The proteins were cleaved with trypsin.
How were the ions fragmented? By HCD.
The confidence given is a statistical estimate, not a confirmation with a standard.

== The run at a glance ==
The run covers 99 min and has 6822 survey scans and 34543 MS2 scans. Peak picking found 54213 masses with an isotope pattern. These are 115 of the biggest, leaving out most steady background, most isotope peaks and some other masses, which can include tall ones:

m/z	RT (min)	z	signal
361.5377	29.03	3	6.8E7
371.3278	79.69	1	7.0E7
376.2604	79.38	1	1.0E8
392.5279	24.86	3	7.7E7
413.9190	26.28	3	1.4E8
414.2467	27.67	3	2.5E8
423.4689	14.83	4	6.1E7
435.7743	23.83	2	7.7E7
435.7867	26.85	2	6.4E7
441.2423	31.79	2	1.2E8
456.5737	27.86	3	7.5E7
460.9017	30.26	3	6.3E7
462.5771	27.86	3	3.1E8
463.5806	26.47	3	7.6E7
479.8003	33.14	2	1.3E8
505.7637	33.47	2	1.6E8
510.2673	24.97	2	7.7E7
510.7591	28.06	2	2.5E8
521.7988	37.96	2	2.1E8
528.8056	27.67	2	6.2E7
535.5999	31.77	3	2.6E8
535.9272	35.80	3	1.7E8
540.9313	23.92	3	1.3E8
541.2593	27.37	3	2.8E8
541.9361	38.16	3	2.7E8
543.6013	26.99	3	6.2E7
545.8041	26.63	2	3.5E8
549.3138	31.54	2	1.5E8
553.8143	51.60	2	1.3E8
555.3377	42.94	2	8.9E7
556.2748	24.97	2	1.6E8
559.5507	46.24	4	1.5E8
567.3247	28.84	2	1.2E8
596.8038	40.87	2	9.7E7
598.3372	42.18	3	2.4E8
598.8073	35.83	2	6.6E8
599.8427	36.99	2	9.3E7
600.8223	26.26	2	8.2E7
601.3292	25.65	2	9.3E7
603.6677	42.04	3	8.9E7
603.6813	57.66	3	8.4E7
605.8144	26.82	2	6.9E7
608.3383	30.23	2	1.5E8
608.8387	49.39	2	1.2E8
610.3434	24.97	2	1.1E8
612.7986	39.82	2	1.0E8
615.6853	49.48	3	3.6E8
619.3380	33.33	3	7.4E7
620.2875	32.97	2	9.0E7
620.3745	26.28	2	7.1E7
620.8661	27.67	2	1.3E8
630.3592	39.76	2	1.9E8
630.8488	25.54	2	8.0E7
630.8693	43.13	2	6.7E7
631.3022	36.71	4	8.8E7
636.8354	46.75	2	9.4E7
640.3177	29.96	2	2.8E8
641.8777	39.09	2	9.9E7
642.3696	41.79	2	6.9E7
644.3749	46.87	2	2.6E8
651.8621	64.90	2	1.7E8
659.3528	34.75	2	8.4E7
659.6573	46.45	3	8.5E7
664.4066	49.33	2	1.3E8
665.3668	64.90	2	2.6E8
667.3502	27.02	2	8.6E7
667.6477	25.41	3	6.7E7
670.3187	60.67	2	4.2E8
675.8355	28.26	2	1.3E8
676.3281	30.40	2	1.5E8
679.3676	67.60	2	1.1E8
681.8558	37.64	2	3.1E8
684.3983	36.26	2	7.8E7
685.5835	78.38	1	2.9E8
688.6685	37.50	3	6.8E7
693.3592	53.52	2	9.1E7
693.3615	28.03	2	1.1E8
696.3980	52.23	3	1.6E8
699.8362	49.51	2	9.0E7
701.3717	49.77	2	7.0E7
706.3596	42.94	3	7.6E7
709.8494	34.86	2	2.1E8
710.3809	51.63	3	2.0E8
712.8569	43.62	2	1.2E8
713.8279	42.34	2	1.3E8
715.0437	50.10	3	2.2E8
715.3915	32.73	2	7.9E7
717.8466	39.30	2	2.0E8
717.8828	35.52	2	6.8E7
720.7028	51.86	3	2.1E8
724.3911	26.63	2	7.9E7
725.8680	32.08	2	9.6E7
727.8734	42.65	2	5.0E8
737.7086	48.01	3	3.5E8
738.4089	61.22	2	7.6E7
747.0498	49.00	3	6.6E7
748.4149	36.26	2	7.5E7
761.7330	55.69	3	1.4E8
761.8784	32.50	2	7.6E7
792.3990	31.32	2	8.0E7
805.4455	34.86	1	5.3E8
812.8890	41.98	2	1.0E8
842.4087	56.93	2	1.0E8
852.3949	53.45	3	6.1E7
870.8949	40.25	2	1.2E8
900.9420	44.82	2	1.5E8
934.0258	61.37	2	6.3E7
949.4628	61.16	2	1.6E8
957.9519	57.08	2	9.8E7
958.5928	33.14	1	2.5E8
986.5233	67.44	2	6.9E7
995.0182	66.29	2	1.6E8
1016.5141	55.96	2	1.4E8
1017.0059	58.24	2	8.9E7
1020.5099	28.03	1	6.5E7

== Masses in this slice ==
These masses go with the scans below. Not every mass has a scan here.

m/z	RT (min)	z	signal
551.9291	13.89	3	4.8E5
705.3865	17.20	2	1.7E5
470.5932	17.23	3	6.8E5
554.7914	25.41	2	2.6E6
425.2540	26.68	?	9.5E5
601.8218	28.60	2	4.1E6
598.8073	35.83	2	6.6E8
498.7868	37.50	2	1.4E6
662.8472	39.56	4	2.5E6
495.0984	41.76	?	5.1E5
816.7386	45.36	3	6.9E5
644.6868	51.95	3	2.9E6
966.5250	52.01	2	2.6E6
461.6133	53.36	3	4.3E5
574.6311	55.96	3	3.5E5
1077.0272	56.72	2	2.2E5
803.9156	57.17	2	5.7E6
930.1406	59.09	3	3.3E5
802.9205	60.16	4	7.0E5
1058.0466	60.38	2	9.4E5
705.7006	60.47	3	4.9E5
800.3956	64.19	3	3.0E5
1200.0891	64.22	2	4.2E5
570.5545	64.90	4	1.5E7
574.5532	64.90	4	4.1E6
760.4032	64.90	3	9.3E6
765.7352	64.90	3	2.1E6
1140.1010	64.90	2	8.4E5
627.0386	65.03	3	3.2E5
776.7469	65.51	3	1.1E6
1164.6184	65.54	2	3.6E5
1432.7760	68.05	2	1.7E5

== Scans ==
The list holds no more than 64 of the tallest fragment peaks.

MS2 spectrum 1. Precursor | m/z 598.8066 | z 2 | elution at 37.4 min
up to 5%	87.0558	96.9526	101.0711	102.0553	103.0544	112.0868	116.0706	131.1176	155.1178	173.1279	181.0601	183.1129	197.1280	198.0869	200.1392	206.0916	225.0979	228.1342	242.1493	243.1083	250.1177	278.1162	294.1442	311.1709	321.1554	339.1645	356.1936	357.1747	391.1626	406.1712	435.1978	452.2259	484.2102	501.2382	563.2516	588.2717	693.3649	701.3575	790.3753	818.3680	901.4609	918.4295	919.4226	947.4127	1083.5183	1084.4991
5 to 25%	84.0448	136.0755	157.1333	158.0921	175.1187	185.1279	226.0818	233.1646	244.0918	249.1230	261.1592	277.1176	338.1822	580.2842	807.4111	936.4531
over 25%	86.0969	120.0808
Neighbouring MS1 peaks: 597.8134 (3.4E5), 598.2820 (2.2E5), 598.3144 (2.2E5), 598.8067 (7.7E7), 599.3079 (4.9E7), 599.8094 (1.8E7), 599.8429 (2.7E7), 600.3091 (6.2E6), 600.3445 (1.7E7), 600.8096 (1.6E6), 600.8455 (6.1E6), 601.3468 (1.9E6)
Candidates:
  IFENLQNYR	50%
  LFENLQNYR	50%
Leucine and isoleucine cannot be told apart here.
Peaks accounted for, assuming the first:
mz,ion
86.0969,Imm-L/I
120.0808,Imm-F
233.1646,a2
175.1187,y1
136.0755,Imm-Y
936.4531,y7
249.1230,internal-FE-28
277.1176,internal-FE
580.2842,y4
807.4111,y6
244.0918,internal-EN
261.1592,b2
158.0921,y1-17
226.0818,internal-EN-18
338.1822,y2
84.0448,Imm-E-18
101.0711,Imm-Q
693.3649,y5
321.1554,y2-17
452.2259,y3
112.0868,Imm-R-17
1083.5183,y8
339.1645,internal-ENL-18
200.1392,internal-NL-28
242.1493,internal-LQ
391.1626,internal-FEN
102.0553,Imm-E
435.1978,y3-17
243.1083,internal-QN
919.4226,y7-17
356.1936,internal-NLQ
228.1342,internal-NL
563.2516,y4-17
87.0558,Imm-N
357.1747,internal-ENL
406.1712,internal-QNY

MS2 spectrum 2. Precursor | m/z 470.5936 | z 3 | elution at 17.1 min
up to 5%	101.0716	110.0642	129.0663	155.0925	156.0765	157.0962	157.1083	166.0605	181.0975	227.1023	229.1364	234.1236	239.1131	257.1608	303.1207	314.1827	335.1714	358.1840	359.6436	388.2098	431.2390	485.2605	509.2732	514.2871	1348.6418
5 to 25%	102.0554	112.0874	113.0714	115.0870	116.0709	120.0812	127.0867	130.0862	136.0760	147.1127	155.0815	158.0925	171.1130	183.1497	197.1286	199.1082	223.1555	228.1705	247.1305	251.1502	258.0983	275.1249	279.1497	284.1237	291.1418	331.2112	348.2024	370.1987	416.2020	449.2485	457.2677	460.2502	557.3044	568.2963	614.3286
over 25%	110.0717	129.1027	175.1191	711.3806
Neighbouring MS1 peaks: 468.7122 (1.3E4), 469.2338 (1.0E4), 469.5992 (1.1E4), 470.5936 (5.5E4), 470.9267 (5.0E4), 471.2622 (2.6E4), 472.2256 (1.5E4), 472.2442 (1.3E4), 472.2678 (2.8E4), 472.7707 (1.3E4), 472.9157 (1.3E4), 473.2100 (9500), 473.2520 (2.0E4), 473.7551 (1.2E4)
Candidates:
  TPIHHIPGPEGVR	99%
Peaks accounted for:
mz,ion
110.0717,Imm-H
129.1027,internal-GV-28
175.1191,y1
711.3806,y7
614.3286,y6
127.0867,internal-PG-28
331.2112,y3
155.0815,internal-PG
275.1249,internal-HH
158.0925,y1-17
557.3044,y5
171.1130,a2
102.0554,Imm-E
460.2502,y4
223.1555,internal-IH-28
284.1237,internal-GPE
199.1082,b2
247.1305,internal-HH-28
251.1502,internal-IH
348.2024,internal-PIH
112.0874,Imm-R-17
568.2963,b5-18
449.2485,b4
227.1023,internal-PE
485.2605,internal-PIHH
181.0975,b2-18
314.1827,y3-17
157.1083,y1-18
257.1608,y2-17
388.2098,internal-IHH
431.2390,b4-18
157.0962,internal-GV

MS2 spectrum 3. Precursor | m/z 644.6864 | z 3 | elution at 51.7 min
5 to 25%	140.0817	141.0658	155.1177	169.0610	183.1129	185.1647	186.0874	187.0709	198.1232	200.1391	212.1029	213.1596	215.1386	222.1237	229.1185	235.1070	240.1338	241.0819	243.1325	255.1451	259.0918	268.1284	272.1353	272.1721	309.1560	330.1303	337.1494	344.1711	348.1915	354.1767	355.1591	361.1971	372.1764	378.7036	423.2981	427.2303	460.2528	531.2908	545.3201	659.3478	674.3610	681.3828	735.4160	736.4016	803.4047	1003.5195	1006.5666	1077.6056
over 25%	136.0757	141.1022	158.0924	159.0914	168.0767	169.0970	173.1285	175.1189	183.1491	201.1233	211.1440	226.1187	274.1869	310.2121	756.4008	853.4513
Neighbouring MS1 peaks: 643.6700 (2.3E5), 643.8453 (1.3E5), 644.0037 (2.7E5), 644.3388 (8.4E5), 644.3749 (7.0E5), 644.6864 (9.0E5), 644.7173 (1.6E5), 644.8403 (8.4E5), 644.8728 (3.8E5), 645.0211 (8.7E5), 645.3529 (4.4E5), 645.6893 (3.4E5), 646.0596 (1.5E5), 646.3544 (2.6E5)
Candidates:
  PLVIEEVEVAPPQAGEVR	99%
Peaks accounted for:
mz,ion
175.1189,y1
211.1440,b2
183.1491,a2
310.2121,b3
158.0924,y1-17
853.4513,y8
756.4008,y7
274.1869,y2
681.3828,b6
531.2908,y5
803.4047,y15-17^2
659.3478,y6
372.1764,internal-IEE
427.2303,y8^2
423.2981,b4
378.7036,y7^2
354.1767,internal-PQAG
460.2528,y4

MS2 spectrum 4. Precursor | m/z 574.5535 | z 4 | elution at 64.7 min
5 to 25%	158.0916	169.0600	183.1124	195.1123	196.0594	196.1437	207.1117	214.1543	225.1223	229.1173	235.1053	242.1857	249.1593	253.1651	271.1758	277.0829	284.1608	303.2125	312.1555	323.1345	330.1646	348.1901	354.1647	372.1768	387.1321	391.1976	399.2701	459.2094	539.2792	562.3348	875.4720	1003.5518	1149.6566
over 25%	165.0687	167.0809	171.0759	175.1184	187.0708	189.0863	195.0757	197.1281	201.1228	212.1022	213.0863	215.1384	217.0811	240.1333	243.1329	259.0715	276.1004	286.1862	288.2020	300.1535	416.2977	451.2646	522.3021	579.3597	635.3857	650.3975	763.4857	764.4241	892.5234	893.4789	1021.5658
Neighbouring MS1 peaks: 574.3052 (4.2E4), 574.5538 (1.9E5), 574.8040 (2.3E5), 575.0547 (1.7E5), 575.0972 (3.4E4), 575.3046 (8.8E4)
Candidates:
  TDLEM(+15.99)QIEGLKEELAYLRK	99%
Peaks accounted for:
mz,ion
217.0811,b2
1021.5658,y8
650.3975,y5
189.0863,a2
579.3597,y4
892.5234,y7
763.4857,y6
286.1862,y2-17
416.2977,y3
300.1535,internal-IEG
1149.6566,y9
399.2701,y3-17
354.1647,internal-EEL-18
330.1646,b3
303.2125,y2
348.1901,internal-LAY
562.3348,y4-17
459.2094,b4
1003.5518,y8-18
372.1768,internal-EEL
312.1555,b3-18

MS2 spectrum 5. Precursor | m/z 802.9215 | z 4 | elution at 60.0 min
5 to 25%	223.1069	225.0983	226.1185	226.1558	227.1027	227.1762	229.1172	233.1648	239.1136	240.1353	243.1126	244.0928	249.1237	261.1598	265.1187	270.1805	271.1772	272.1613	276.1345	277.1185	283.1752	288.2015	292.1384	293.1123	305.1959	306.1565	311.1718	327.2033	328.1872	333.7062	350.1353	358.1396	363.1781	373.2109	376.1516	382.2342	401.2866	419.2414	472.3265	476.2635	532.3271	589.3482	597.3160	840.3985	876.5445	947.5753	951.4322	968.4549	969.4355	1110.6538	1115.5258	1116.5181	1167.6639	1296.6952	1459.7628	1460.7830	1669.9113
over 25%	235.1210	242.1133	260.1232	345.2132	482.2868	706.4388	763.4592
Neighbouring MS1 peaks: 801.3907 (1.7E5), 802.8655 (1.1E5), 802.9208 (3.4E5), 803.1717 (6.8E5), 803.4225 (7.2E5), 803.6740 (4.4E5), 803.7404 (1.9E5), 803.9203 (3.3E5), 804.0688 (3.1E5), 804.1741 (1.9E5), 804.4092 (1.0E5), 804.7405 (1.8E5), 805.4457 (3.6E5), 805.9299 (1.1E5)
Candidates:
  TTGIVLDSGDGVSHTVPIYEGYALPH(+57.02)AILR	40%
Peaks accounted for:
mz,ion
242.1133,b3-18
763.4592,y6
260.1232,b3
345.2132,a4
472.3265,y4
1669.9113,y14
1167.6639,y10
350.1353,internal-YEG
382.2342,y6^2
1110.6538,y9
288.2015,y2
476.2635,internal-ALPH(+57.02)
270.1805,internal-GIV
333.7062,y5^2
1296.6952,y11
373.2109,b4
947.5753,y8
876.5445,y7
363.1781,internal-PH(+57.02)A
401.2866,y3
272.1613,internal-TGI
271.1772,y2-17
589.3482,internal-PH(+57.02)AIL
1459.7628,y12
328.1872,internal-VLD

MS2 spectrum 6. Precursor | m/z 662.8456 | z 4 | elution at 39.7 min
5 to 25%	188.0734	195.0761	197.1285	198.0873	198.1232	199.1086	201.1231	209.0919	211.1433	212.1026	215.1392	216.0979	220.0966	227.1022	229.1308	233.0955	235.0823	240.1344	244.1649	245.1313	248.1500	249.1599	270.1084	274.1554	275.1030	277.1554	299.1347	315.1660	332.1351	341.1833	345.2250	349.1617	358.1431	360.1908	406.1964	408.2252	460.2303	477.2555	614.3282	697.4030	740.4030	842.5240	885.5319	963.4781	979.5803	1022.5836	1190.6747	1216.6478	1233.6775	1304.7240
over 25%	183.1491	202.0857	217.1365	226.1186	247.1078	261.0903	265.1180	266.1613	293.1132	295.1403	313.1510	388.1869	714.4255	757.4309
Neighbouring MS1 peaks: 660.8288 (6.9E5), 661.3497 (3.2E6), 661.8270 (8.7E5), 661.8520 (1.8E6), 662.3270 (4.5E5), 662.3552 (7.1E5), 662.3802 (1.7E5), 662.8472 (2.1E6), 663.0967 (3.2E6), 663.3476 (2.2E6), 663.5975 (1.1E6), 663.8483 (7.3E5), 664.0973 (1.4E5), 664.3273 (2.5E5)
Candidates:
  EYLMEPLPQSINPNHKPSNK(+43.01)LR	25%
  EYLMEPLPQSINPNHK(+43.01)PSNKLR	5%
Too few site-determining ions to place the modification firmly.
Peaks accounted for, assuming the first:
mz,ion
265.1180,a2
757.4309,y6
293.1132,b2
313.1510,internal-PQS
388.1869,b3-18
295.1403,internal-PQS-18
740.4030,y6-17
406.1964,b3
1233.6775,y10
275.1030,b2-18
477.2555,internal-PNHK
885.5319,y7
358.1431,internal-MEP
299.1347,internal-PSN
349.1617,internal-PNH
1216.6478,y10-17
1022.5836,y8
315.1660,internal-SIN

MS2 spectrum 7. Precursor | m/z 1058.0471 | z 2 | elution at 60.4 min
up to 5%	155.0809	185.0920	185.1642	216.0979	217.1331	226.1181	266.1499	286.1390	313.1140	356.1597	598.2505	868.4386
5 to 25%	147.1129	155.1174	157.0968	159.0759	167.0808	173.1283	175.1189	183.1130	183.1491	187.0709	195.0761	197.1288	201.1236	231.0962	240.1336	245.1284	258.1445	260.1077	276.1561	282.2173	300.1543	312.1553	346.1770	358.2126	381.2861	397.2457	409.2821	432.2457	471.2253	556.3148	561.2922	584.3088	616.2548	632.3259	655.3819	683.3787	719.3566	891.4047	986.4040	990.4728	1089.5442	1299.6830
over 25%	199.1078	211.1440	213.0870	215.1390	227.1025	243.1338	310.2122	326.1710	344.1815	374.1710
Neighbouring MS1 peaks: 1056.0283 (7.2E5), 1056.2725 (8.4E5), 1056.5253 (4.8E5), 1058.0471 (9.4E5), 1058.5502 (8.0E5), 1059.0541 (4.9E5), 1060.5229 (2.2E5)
Candidates:
  IETVPEFPLVVGDSAEGVEK	99%
Peaks accounted for:
mz,ion
243.1338,b2
326.1710,b3-18
215.1390,a2
374.1710,internal-PEF
310.2122,internal-PLV
344.1815,b3
432.2457,y4
258.1445,y2-18
891.4047,y9
719.3566,y7
409.2821,internal-PLVV
276.1561,y2
990.4728,y10
358.2126,internal-FPL
584.3088,internal-PEFPL
147.1129,y1
1299.6830,y13
561.2922,y5
683.3787,internal-PEFPLV
632.3259,y6
471.2253,internal-PEFP
1089.5442,y11
356.1597,internal-PEF-18
286.1390,internal-EGV

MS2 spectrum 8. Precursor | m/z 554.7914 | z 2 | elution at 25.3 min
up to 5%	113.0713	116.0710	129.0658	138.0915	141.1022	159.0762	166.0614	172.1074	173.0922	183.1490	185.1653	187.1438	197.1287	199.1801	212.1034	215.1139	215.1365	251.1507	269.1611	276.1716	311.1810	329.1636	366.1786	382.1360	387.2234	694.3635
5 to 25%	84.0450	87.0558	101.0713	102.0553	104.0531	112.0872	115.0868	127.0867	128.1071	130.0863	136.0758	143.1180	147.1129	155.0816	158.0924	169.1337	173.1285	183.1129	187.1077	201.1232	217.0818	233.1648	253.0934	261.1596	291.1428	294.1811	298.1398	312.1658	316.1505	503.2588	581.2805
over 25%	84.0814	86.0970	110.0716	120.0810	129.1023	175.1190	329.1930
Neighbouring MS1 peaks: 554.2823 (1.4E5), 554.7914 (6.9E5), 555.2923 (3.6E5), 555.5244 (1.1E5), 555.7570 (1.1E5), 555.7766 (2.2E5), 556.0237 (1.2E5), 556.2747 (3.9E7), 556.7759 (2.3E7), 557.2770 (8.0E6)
Candidates:
  VTDVIHDPGR	98%
Peaks accounted for:
mz,ion
329.1930,y3
86.0970,Imm-L/I
175.1190,y1
110.0716,Imm-H
253.0934,internal-HD
316.1505,b3
127.0867,internal-PG-28
298.1398,b3-18
173.1285,a2
155.0816,internal-PG
158.0924,y1-17
183.1129,b2-18
217.0818,internal-TD
201.1232,b2
291.1428,y5^2
312.1658,y3-17
112.0872,Imm-R-17
581.2805,y5
251.1507,internal-IH
366.1786,internal-IHD
694.3635,y6
311.1810,y3-18
215.1139,y2-17

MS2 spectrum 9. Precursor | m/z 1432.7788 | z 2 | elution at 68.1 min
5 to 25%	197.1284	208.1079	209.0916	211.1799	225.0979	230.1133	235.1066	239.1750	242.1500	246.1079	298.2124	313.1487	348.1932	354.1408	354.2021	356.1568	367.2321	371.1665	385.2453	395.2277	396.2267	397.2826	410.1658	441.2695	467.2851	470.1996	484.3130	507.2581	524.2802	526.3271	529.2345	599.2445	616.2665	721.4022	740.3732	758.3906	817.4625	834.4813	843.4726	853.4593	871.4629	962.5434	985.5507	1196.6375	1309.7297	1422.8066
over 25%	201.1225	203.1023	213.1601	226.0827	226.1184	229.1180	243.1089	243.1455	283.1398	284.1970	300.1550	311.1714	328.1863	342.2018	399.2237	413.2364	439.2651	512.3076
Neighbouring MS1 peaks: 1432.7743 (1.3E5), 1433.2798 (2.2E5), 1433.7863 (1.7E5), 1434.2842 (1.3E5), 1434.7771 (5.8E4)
Candidates:
  VLDLAIPVNKPGQLQSFLLSGTQNQPS	40%
Peaks accounted for:
mz,ion
328.1863,b3
512.3076,b5
203.1023,y2
213.1601,b2
313.1487,y3-18
441.2695,b4
484.3130,a5

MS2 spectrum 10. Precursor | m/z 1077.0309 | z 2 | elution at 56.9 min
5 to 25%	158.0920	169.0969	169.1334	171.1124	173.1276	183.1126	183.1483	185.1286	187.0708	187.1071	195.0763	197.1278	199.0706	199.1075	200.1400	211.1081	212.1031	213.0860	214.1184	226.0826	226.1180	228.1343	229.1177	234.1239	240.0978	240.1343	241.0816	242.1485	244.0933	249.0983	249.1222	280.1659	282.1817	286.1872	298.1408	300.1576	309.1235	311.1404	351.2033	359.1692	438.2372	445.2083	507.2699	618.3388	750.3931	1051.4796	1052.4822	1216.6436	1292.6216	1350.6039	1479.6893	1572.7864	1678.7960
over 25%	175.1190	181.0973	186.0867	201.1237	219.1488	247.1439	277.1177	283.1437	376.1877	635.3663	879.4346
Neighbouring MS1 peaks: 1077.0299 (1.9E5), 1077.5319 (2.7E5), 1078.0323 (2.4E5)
Candidates:
  VFEVSLADLQGDEDNAFRK	90%
Peaks accounted for:
mz,ion
219.1488,a2
247.1439,b2
376.1877,b3
635.3663,y5
879.4346,y7
1292.6216,y11
1678.7960,y15
618.3388,y5-17
1052.4822,y9 13C
286.1872,y2-17
750.3931,y6
1051.4796,y9
300.1576,internal-LAD

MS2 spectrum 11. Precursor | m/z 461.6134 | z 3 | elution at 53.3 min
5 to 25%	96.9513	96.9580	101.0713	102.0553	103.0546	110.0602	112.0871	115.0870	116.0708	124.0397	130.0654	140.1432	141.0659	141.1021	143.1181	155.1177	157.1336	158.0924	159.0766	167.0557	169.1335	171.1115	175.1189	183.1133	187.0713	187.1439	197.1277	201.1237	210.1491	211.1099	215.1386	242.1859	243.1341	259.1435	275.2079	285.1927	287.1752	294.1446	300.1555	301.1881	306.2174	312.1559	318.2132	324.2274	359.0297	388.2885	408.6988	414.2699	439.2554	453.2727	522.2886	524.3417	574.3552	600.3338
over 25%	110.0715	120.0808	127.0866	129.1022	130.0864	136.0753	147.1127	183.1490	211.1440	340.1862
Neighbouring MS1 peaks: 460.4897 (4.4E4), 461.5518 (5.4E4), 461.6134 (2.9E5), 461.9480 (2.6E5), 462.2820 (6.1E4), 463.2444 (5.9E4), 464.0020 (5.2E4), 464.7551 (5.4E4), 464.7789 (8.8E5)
Candidates: unidentified

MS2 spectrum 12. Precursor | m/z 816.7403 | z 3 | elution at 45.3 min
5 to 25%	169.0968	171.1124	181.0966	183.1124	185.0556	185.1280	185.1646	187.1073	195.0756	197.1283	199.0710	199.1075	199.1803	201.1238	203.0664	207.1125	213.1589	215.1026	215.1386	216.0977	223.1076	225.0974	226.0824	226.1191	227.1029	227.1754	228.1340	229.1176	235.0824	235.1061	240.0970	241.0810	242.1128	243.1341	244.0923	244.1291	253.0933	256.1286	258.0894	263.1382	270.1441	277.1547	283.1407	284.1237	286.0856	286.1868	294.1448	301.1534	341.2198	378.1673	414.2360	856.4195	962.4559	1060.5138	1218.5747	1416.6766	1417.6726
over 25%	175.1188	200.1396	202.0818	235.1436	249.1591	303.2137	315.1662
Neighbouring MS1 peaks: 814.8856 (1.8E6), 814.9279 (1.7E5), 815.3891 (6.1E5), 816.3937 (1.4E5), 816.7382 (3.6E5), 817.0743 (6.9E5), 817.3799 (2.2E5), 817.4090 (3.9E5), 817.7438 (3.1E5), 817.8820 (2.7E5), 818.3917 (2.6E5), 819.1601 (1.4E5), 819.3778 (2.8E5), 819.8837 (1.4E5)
Candidates:
  VSNLLYVDQPTGTGFSYSTDKR	90%
Peaks accounted for:
mz,ion
175.1188,y1
303.2137,y2
315.1662,internal-SNL
301.1534,b3
283.1407,b3-18
187.1073,b2
1417.6726,y13 13C
284.1237,b3-17
1060.5138,y9
286.1868,y2-17
856.4195,y7
169.0968,b2-18
1416.6766,y13
1218.5747,y11
414.2360,b4
378.1673,internal-YVD
256.1286,internal-PTG
216.0977,internal-GTG
341.2198,internal-NLL

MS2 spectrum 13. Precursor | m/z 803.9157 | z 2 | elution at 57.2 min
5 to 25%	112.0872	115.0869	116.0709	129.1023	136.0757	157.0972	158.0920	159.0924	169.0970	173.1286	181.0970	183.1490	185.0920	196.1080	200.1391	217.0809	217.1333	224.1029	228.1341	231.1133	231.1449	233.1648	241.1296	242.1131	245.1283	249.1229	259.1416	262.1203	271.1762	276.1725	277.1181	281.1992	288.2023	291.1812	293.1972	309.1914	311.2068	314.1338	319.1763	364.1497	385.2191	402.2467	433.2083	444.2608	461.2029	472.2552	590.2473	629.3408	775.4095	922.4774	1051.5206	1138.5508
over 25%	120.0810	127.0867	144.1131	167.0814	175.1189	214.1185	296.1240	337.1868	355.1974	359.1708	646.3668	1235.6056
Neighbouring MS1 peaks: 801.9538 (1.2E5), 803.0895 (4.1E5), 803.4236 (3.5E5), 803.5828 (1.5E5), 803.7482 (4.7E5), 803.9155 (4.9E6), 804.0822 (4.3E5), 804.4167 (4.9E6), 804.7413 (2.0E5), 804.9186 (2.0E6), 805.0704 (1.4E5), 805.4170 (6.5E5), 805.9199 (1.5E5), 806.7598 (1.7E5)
Candidates:
  K(+43.01)SLPSEFEPFNLR	45%
  (+43.01)-KSLPSEFEPFNLR	35%
Too few site-determining ions to place the modification firmly.
Peaks accounted for, assuming the first:
mz,ion
646.3668,y5
120.0810,Imm-F
175.1189,y1
355.1974,b3-17
359.1708,internal-PFN
1235.6056,y10
167.0814,internal-PS-18
144.1131,a1
296.1240,internal-PSE-18
185.0920,internal-PS
314.1338,internal-PSE
922.4774,y7
242.1131,b2-17
217.1333,internal-PF-28
629.3408,y5-17
1138.5508,y9
157.0972,internal-PS-28
245.1283,internal-PF
241.1296,b2-18
200.1391,internal-NL-28
288.2023,y2
259.1416,b2
385.2191,y3-17
158.0920,y1-17
277.1181,internal-EF
228.1341,internal-NL
472.2552,internal-PFNL
217.0809,internal-SE
262.1203,internal-FN
1051.5206,y8
775.4095,y6
590.2473,internal-PSEFE
249.1229,internal-EF-28
461.2029,internal-PSEF
271.1762,y2-17
231.1449,a2
402.2467,y3
364.1497,internal-SEF
112.0872,Imm-R-17

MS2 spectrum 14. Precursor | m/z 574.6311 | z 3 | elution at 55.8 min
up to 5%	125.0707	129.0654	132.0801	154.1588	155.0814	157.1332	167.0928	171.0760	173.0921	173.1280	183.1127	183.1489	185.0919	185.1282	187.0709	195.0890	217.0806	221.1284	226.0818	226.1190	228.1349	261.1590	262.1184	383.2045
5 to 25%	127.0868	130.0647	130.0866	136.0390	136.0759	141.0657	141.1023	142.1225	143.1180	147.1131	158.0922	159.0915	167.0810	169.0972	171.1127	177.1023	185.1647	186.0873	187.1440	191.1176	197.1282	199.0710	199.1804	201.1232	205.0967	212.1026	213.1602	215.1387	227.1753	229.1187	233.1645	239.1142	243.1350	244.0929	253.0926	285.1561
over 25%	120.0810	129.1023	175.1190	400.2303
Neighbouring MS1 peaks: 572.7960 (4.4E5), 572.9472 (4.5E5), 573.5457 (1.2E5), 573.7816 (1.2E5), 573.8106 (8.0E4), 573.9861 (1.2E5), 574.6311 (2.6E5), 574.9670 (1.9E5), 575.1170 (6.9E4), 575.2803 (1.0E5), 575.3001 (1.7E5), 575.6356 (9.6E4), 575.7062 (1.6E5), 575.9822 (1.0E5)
Candidates:
  LENAVLLWMHDPAGR	60%
Peaks accounted for:
mz,ion
400.2303,y4
175.1190,y1
215.1387,a2
158.0922,y1-17
159.0915,Imm-W
285.1561,internal-NAV
243.1350,b2
226.1190,internal-PAG
383.2045,y4-17

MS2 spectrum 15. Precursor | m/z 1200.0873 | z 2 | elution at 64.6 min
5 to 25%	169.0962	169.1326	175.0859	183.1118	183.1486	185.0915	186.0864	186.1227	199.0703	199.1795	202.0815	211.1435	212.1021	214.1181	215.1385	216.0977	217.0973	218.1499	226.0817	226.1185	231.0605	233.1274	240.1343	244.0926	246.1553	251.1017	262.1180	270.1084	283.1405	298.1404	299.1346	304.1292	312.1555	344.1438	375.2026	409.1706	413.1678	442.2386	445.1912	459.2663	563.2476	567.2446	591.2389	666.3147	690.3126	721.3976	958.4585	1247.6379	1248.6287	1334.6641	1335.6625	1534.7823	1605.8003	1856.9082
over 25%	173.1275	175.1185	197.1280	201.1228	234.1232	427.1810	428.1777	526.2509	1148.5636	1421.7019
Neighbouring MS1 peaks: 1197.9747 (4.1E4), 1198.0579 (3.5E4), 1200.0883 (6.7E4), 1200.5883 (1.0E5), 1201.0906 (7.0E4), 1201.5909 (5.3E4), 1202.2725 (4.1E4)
Candidates:
  DDITVYSALSSVPSNEYVNVAR	99%
Peaks accounted for:
mz,ion
427.1810,b4-18
175.1185,y1
1148.5636,y10
428.1777,internal-PSNE
526.2509,b5-18
1421.7019,y13
344.1438,b3
445.1912,b4
231.0605,b2
591.2389,internal-PSNEY
246.1553,y2
721.3976,y6
299.1346,internal-PSN
1335.6625,y12 13C
442.2386,y4-17
1534.7823,y14
1334.6641,y12
459.2663,y4
1247.6379,y11

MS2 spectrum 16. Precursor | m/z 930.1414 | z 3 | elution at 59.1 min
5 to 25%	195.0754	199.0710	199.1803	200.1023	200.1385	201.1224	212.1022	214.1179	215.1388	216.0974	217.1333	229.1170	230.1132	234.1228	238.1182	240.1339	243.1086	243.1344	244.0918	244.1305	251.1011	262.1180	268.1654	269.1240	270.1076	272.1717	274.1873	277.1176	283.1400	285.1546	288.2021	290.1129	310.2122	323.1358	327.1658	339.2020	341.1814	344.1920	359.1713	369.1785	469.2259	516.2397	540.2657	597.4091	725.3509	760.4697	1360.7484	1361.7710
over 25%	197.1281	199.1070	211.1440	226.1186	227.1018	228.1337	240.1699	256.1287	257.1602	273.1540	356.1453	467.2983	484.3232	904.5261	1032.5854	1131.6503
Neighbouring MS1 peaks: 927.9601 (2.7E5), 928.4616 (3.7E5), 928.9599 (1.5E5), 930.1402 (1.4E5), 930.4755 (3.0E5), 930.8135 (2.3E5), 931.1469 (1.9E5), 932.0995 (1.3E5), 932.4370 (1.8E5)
Candidates:
  TK(+43.01)AGDSTPEELANATQVQGSYLPIVR	40%
Peaks accounted for:
mz,ion
484.3232,y4
356.1453,internal-PEE
904.5261,y8
1032.5854,y9
1131.6503,y10
273.1540,b2
467.2983,y4-17
256.1287,b2-17
257.1602,y2-17
597.4091,y5
285.1546,internal-VQG
760.4697,y6
469.2259,internal-PEEL
327.1658,b3-17
1360.7484,y12
540.2657,internal-PEELA
516.2397,b5
244.0918,internal-AGD
274.1873,y2
344.1920,b3
310.2122,internal-PIV

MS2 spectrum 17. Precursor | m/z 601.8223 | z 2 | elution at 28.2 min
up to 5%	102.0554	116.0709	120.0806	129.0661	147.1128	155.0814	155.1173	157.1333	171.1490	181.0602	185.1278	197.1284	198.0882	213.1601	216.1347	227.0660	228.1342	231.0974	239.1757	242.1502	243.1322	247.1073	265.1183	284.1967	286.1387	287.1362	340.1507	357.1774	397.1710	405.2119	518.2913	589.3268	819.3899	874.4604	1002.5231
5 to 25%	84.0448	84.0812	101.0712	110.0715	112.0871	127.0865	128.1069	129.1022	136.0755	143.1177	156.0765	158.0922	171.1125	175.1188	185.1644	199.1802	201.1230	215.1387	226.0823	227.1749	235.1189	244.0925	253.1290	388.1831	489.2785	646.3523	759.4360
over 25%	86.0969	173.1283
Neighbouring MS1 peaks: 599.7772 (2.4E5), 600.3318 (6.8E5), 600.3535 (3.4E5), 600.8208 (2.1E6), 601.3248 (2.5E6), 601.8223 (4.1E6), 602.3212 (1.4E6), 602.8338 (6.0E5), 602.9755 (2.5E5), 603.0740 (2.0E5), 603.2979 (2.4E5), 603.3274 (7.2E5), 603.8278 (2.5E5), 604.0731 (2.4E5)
Candidates:
  TVQDLGAITER	99%
Peaks accounted for:
mz,ion
86.0969,Imm-L/I
173.1283,a2
175.1188,y1
101.0712,Imm-Q
84.0448,Imm-E-18
171.1125,internal-LG
201.1230,b2
646.3523,y6
759.4360,y7
143.1177,internal-LG-28
244.0925,internal-QD
112.0871,Imm-R-17
215.1387,internal-IT
158.0922,y1-17
388.1831,y3-17
874.4604,y8
102.0554,Imm-E
1002.5231,y9
185.1278,internal-AI
405.2119,y3
357.1774,internal-QDL
157.1333,internal-AI-28
231.0974,internal-TE
242.1502,internal-LGA
518.2913,y4
286.1387,internal-DLG
287.1362,y2-17
589.3268,y5
129.0661,internal-GA
197.1284,internal-IT-18
228.1342,internal-VQ

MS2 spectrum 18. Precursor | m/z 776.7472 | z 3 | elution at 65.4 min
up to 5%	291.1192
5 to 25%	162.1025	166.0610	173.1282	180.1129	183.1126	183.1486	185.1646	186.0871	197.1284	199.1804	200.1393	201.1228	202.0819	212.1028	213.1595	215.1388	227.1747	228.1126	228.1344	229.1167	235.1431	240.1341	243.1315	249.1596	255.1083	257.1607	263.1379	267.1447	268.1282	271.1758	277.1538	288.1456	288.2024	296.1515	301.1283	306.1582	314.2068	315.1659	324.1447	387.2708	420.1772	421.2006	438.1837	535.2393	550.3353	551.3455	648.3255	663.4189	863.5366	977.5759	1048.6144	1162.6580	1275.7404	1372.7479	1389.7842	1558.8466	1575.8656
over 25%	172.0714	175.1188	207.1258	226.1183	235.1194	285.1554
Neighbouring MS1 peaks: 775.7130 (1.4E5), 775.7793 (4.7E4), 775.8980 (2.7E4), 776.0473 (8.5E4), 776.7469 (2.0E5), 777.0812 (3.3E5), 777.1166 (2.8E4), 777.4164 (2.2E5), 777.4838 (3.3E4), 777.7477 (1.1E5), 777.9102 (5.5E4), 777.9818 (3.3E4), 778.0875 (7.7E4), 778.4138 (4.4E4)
Candidates:
  NGIYAPHWNINANSLLYVIR	99%
Peaks accounted for:
mz,ion
235.1194,internal-PH
172.0714,b2
175.1188,y1
285.1554,b3
207.1258,internal-PH-28
663.4189,y5
550.3353,y4
271.1758,y2-17
268.1282,b3-17
277.1538,internal-IY
324.1447,internal-HW
1162.6580,y10
201.1228,internal-SL
249.1596,internal-IY-28
1389.7842,y12
863.5366,y7
185.1646,internal-VI-28
296.1515,internal-HW-28
288.2024,y2
977.5759,y8
1575.8656,y13
387.2708,y3
535.2393,internal-PHWN
173.1282,internal-SL-28
186.0871,internal-NA
1048.6144,y9
421.2006,internal-PHW
235.1431,internal-YV-28
301.1283,internal-WN
306.1582,internal-APH
315.1659,internal-NSL
228.1344,internal-NI
267.1447,b3-18
213.1595,internal-VI
263.1379,internal-YV
202.0819,internal-NS
199.1804,internal-LL-28
1275.7404,y11
648.3255,internal-PHWNI
314.2068,internal-SLL
200.1393,internal-NI-28
1558.8466,y13-17
227.1747,internal-LL
183.1126,internal-SL-18
1372.7479,y12-17
257.1607,a3

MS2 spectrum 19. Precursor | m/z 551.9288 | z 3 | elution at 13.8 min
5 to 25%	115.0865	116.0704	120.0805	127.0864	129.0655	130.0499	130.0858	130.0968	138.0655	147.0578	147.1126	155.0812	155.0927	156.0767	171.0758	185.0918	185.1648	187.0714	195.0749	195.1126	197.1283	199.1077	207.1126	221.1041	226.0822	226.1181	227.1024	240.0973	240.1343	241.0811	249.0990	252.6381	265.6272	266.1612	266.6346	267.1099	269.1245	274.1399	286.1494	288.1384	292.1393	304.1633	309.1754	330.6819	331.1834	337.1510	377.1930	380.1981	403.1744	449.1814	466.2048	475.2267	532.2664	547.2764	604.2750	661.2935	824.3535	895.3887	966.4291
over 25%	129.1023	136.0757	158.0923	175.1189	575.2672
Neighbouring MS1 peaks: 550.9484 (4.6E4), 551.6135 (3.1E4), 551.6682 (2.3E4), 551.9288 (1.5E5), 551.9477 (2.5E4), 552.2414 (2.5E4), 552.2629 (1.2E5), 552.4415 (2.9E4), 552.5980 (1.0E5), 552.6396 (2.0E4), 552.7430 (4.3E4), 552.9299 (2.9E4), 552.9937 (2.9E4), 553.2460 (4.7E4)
Candidates:
  HK(+43.01)EHIAAYGEGNER	35%
  (+43.01)-HKEHIAAYGEGNER	15%
Too few site-determining ions to place the modification firmly.
Peaks accounted for, assuming the first:
mz,ion
175.1189,y1
136.0757,Imm-Y
575.2672,b4
158.0923,y1-17
661.2935,y6
288.1384,b4^2
475.2267,y4
966.4291,y9
824.3535,y7
304.1633,y2
380.1981,b6^2
286.1494,y2-18
292.1393,b2-17
895.3887,y8
604.2750,y5
547.2764,a4

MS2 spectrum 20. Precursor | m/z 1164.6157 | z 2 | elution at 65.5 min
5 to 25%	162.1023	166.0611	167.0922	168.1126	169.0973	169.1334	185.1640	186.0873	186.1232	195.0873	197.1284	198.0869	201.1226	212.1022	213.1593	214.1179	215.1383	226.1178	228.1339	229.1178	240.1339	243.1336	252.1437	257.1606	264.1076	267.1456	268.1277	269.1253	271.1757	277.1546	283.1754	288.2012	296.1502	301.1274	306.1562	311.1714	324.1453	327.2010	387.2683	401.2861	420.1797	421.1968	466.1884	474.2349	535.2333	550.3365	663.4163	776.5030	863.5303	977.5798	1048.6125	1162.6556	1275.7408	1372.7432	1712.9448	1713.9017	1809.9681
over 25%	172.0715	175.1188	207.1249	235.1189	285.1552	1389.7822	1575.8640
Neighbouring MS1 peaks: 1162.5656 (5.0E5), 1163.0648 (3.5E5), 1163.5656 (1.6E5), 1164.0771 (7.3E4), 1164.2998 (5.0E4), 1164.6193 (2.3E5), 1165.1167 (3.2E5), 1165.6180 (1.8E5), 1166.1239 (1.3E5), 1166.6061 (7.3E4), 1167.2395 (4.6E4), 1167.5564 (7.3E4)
Same neutral mass as scan 18, in a different charge state and at about the same time. Shared peaks include that scan's y5, y7, y8, y9, y10, y11, y12 and y13.
Candidates:
  NGIYAPHWNINANSLLYVIR	99%
Peaks accounted for:
mz,ion
235.1189,internal-PH
285.1552,b3
172.0715,b2
175.1188,y1
1575.8640,y13
207.1249,internal-PH-28
1389.7822,y12
1162.6556,y10
1809.9681,y15
296.1502,internal-HW-28
324.1453,internal-HW
1275.7408,y11
257.1606,a3
271.1757,y2-17
288.2012,y2
1048.6125,y9
228.1339,internal-NI
421.1968,internal-PHW
268.1277,b3-17
306.1562,internal-APH
550.3365,y4
863.5303,y7
169.0973,internal-AP
387.2683,y3
185.1640,internal-VI-28
201.1226,internal-SL
776.5030,y6
186.0873,internal-NA
267.1456,b3-18
663.4163,y5
977.5798,y8
277.1546,internal-IY
213.1593,internal-VI
301.1274,internal-WN
1372.7432,y12-17

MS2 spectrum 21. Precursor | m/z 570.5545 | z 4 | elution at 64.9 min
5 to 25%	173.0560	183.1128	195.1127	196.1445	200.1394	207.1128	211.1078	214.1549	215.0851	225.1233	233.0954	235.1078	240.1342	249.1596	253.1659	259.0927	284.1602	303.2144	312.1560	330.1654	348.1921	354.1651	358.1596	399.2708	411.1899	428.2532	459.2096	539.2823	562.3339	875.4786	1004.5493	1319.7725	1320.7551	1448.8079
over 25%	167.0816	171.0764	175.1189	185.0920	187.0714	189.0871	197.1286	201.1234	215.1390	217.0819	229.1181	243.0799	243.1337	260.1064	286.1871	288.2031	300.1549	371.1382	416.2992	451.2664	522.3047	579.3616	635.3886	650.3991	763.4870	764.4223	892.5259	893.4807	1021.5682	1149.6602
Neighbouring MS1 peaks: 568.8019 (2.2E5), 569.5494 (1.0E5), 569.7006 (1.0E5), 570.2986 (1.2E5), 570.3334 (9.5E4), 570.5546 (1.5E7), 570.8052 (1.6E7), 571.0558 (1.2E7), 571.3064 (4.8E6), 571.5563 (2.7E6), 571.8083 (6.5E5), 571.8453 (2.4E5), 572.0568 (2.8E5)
Relative to scan 4, this peptide measures about 16.00 Da lighter. The peaks in common include scan 4's y2, y3, y4, y5, y6, y7, y8 and y9.
Candidates:
  TDLEMQIEGLKEELAYLRK	99%
Peaks accounted for:
mz,ion
217.0819,b2
1021.5682,y8
189.0871,a2
650.3991,y5
892.5259,y7
579.3616,y4
763.4870,y6
300.1549,internal-IEG
286.1871,y2-17
1149.6602,y9
416.2992,y3
330.1654,b3
200.1394,y3-17^2
459.2096,b4
399.2708,y3-17
303.2144,y2
1319.7725,y11
562.3339,y4-17
312.1560,b3-18
358.1596,internal-DLE
1448.8079,y12
348.1921,internal-LAY
1004.5493,y8-17
428.2532,internal-EGLK

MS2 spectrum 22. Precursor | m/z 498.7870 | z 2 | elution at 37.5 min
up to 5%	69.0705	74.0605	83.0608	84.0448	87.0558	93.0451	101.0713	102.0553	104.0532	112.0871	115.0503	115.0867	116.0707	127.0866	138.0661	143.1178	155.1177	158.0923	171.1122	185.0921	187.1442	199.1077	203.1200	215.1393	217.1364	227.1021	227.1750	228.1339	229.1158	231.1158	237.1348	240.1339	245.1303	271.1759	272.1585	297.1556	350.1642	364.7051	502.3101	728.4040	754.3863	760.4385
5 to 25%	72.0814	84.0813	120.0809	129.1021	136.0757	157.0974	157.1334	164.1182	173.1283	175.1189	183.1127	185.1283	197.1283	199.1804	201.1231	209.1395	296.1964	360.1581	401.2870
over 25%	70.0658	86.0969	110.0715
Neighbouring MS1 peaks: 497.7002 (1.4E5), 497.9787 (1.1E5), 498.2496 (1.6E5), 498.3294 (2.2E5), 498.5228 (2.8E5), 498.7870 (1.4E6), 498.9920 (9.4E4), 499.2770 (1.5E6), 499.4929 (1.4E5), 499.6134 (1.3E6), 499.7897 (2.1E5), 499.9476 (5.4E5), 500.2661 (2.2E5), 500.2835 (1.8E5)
Candidates:
  HVMLDLLR	70%
Peaks accounted for:
mz,ion
86.0969,Imm-L/I
110.0715,Imm-H
209.1395,a2
175.1189,y1
72.0814,Imm-V
360.1581,internal-MLD
401.2870,y3
199.1804,internal-LL-28
158.0923,y1-17
237.1348,b2
112.0871,Imm-R-17
760.4385,y6
104.0532,Imm-M
227.1750,internal-LL
271.1759,y2-17
217.1364,internal-ML-28
350.1642,b3-18
203.1200,internal-VM-28
231.1158,internal-VM
245.1303,internal-ML

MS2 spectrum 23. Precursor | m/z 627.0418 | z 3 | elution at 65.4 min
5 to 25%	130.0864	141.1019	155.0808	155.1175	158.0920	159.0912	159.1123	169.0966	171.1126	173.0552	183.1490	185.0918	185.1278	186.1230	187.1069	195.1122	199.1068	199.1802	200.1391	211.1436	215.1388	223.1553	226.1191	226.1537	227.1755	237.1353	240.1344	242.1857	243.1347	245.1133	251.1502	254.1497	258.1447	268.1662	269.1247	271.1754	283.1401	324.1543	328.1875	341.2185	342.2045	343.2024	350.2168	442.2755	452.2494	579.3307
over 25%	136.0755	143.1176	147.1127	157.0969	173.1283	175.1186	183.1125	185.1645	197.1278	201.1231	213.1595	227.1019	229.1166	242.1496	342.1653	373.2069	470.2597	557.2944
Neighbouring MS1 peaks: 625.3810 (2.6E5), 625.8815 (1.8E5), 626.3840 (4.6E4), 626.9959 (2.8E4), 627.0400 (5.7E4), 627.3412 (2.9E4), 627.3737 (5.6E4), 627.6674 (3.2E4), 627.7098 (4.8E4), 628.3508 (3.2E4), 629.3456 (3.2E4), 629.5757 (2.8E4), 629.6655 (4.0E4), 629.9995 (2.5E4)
Candidates: no reliable match

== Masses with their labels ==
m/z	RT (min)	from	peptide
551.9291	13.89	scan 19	HK(+43.01)EHIAAYGEGNER (only a guess)
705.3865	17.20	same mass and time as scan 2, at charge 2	TPIHHIPGPEGVR
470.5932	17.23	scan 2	TPIHHIPGPEGVR
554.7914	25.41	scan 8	VTDVIHDPGR
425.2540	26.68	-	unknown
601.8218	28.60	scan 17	TVQDLGAITER
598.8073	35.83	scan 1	IFENLQNYR (I or L uncertain)
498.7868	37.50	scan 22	HVMLDLLR (uncertain)
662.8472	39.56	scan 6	EYLMEPLPQSINPNHKPSNK(+43.01)LR (only a guess)
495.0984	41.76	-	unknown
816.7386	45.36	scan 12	VSNLLYVDQPTGTGFSYSTDKR
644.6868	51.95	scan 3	PLVIEEVEVAPPQAGEVR
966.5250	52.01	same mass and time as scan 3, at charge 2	PLVIEEVEVAPPQAGEVR
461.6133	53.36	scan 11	unknown
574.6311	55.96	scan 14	LENAVLLWMHDPAGR (uncertain)
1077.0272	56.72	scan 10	VFEVSLADLQGDEDNAFRK
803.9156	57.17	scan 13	K(+43.01)SLPSEFEPFNLR (only a guess)
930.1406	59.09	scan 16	TK(+43.01)AGDSTPEELANATQVQGSYLPIVR (only a guess)
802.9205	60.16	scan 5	TTGIVLDSGDGVSHTVPIYEGYALPH(+57.02)AILR (only a guess)
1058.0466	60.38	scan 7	IETVPEFPLVVGDSAEGVEK
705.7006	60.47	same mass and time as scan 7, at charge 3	IETVPEFPLVVGDSAEGVEK
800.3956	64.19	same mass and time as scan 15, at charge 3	DDITVYSALSSVPSNEYVNVAR
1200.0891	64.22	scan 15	DDITVYSALSSVPSNEYVNVAR
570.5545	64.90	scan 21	TDLEMQIEGLKEELAYLRK
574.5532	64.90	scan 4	TDLEM(+15.99)QIEGLKEELAYLRK
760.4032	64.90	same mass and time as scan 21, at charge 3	TDLEMQIEGLKEELAYLRK
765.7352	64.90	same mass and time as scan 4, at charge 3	TDLEM(+15.99)QIEGLKEELAYLRK
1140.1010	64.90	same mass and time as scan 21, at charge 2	TDLEMQIEGLKEELAYLRK
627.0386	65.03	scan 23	unknown
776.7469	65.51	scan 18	NGIYAPHWNINANSLLYVIR
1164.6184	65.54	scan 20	NGIYAPHWNINANSLLYVIR
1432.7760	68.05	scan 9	VLDLAIPVNKPGQLQSFLLSGTQNQPS (only a guess)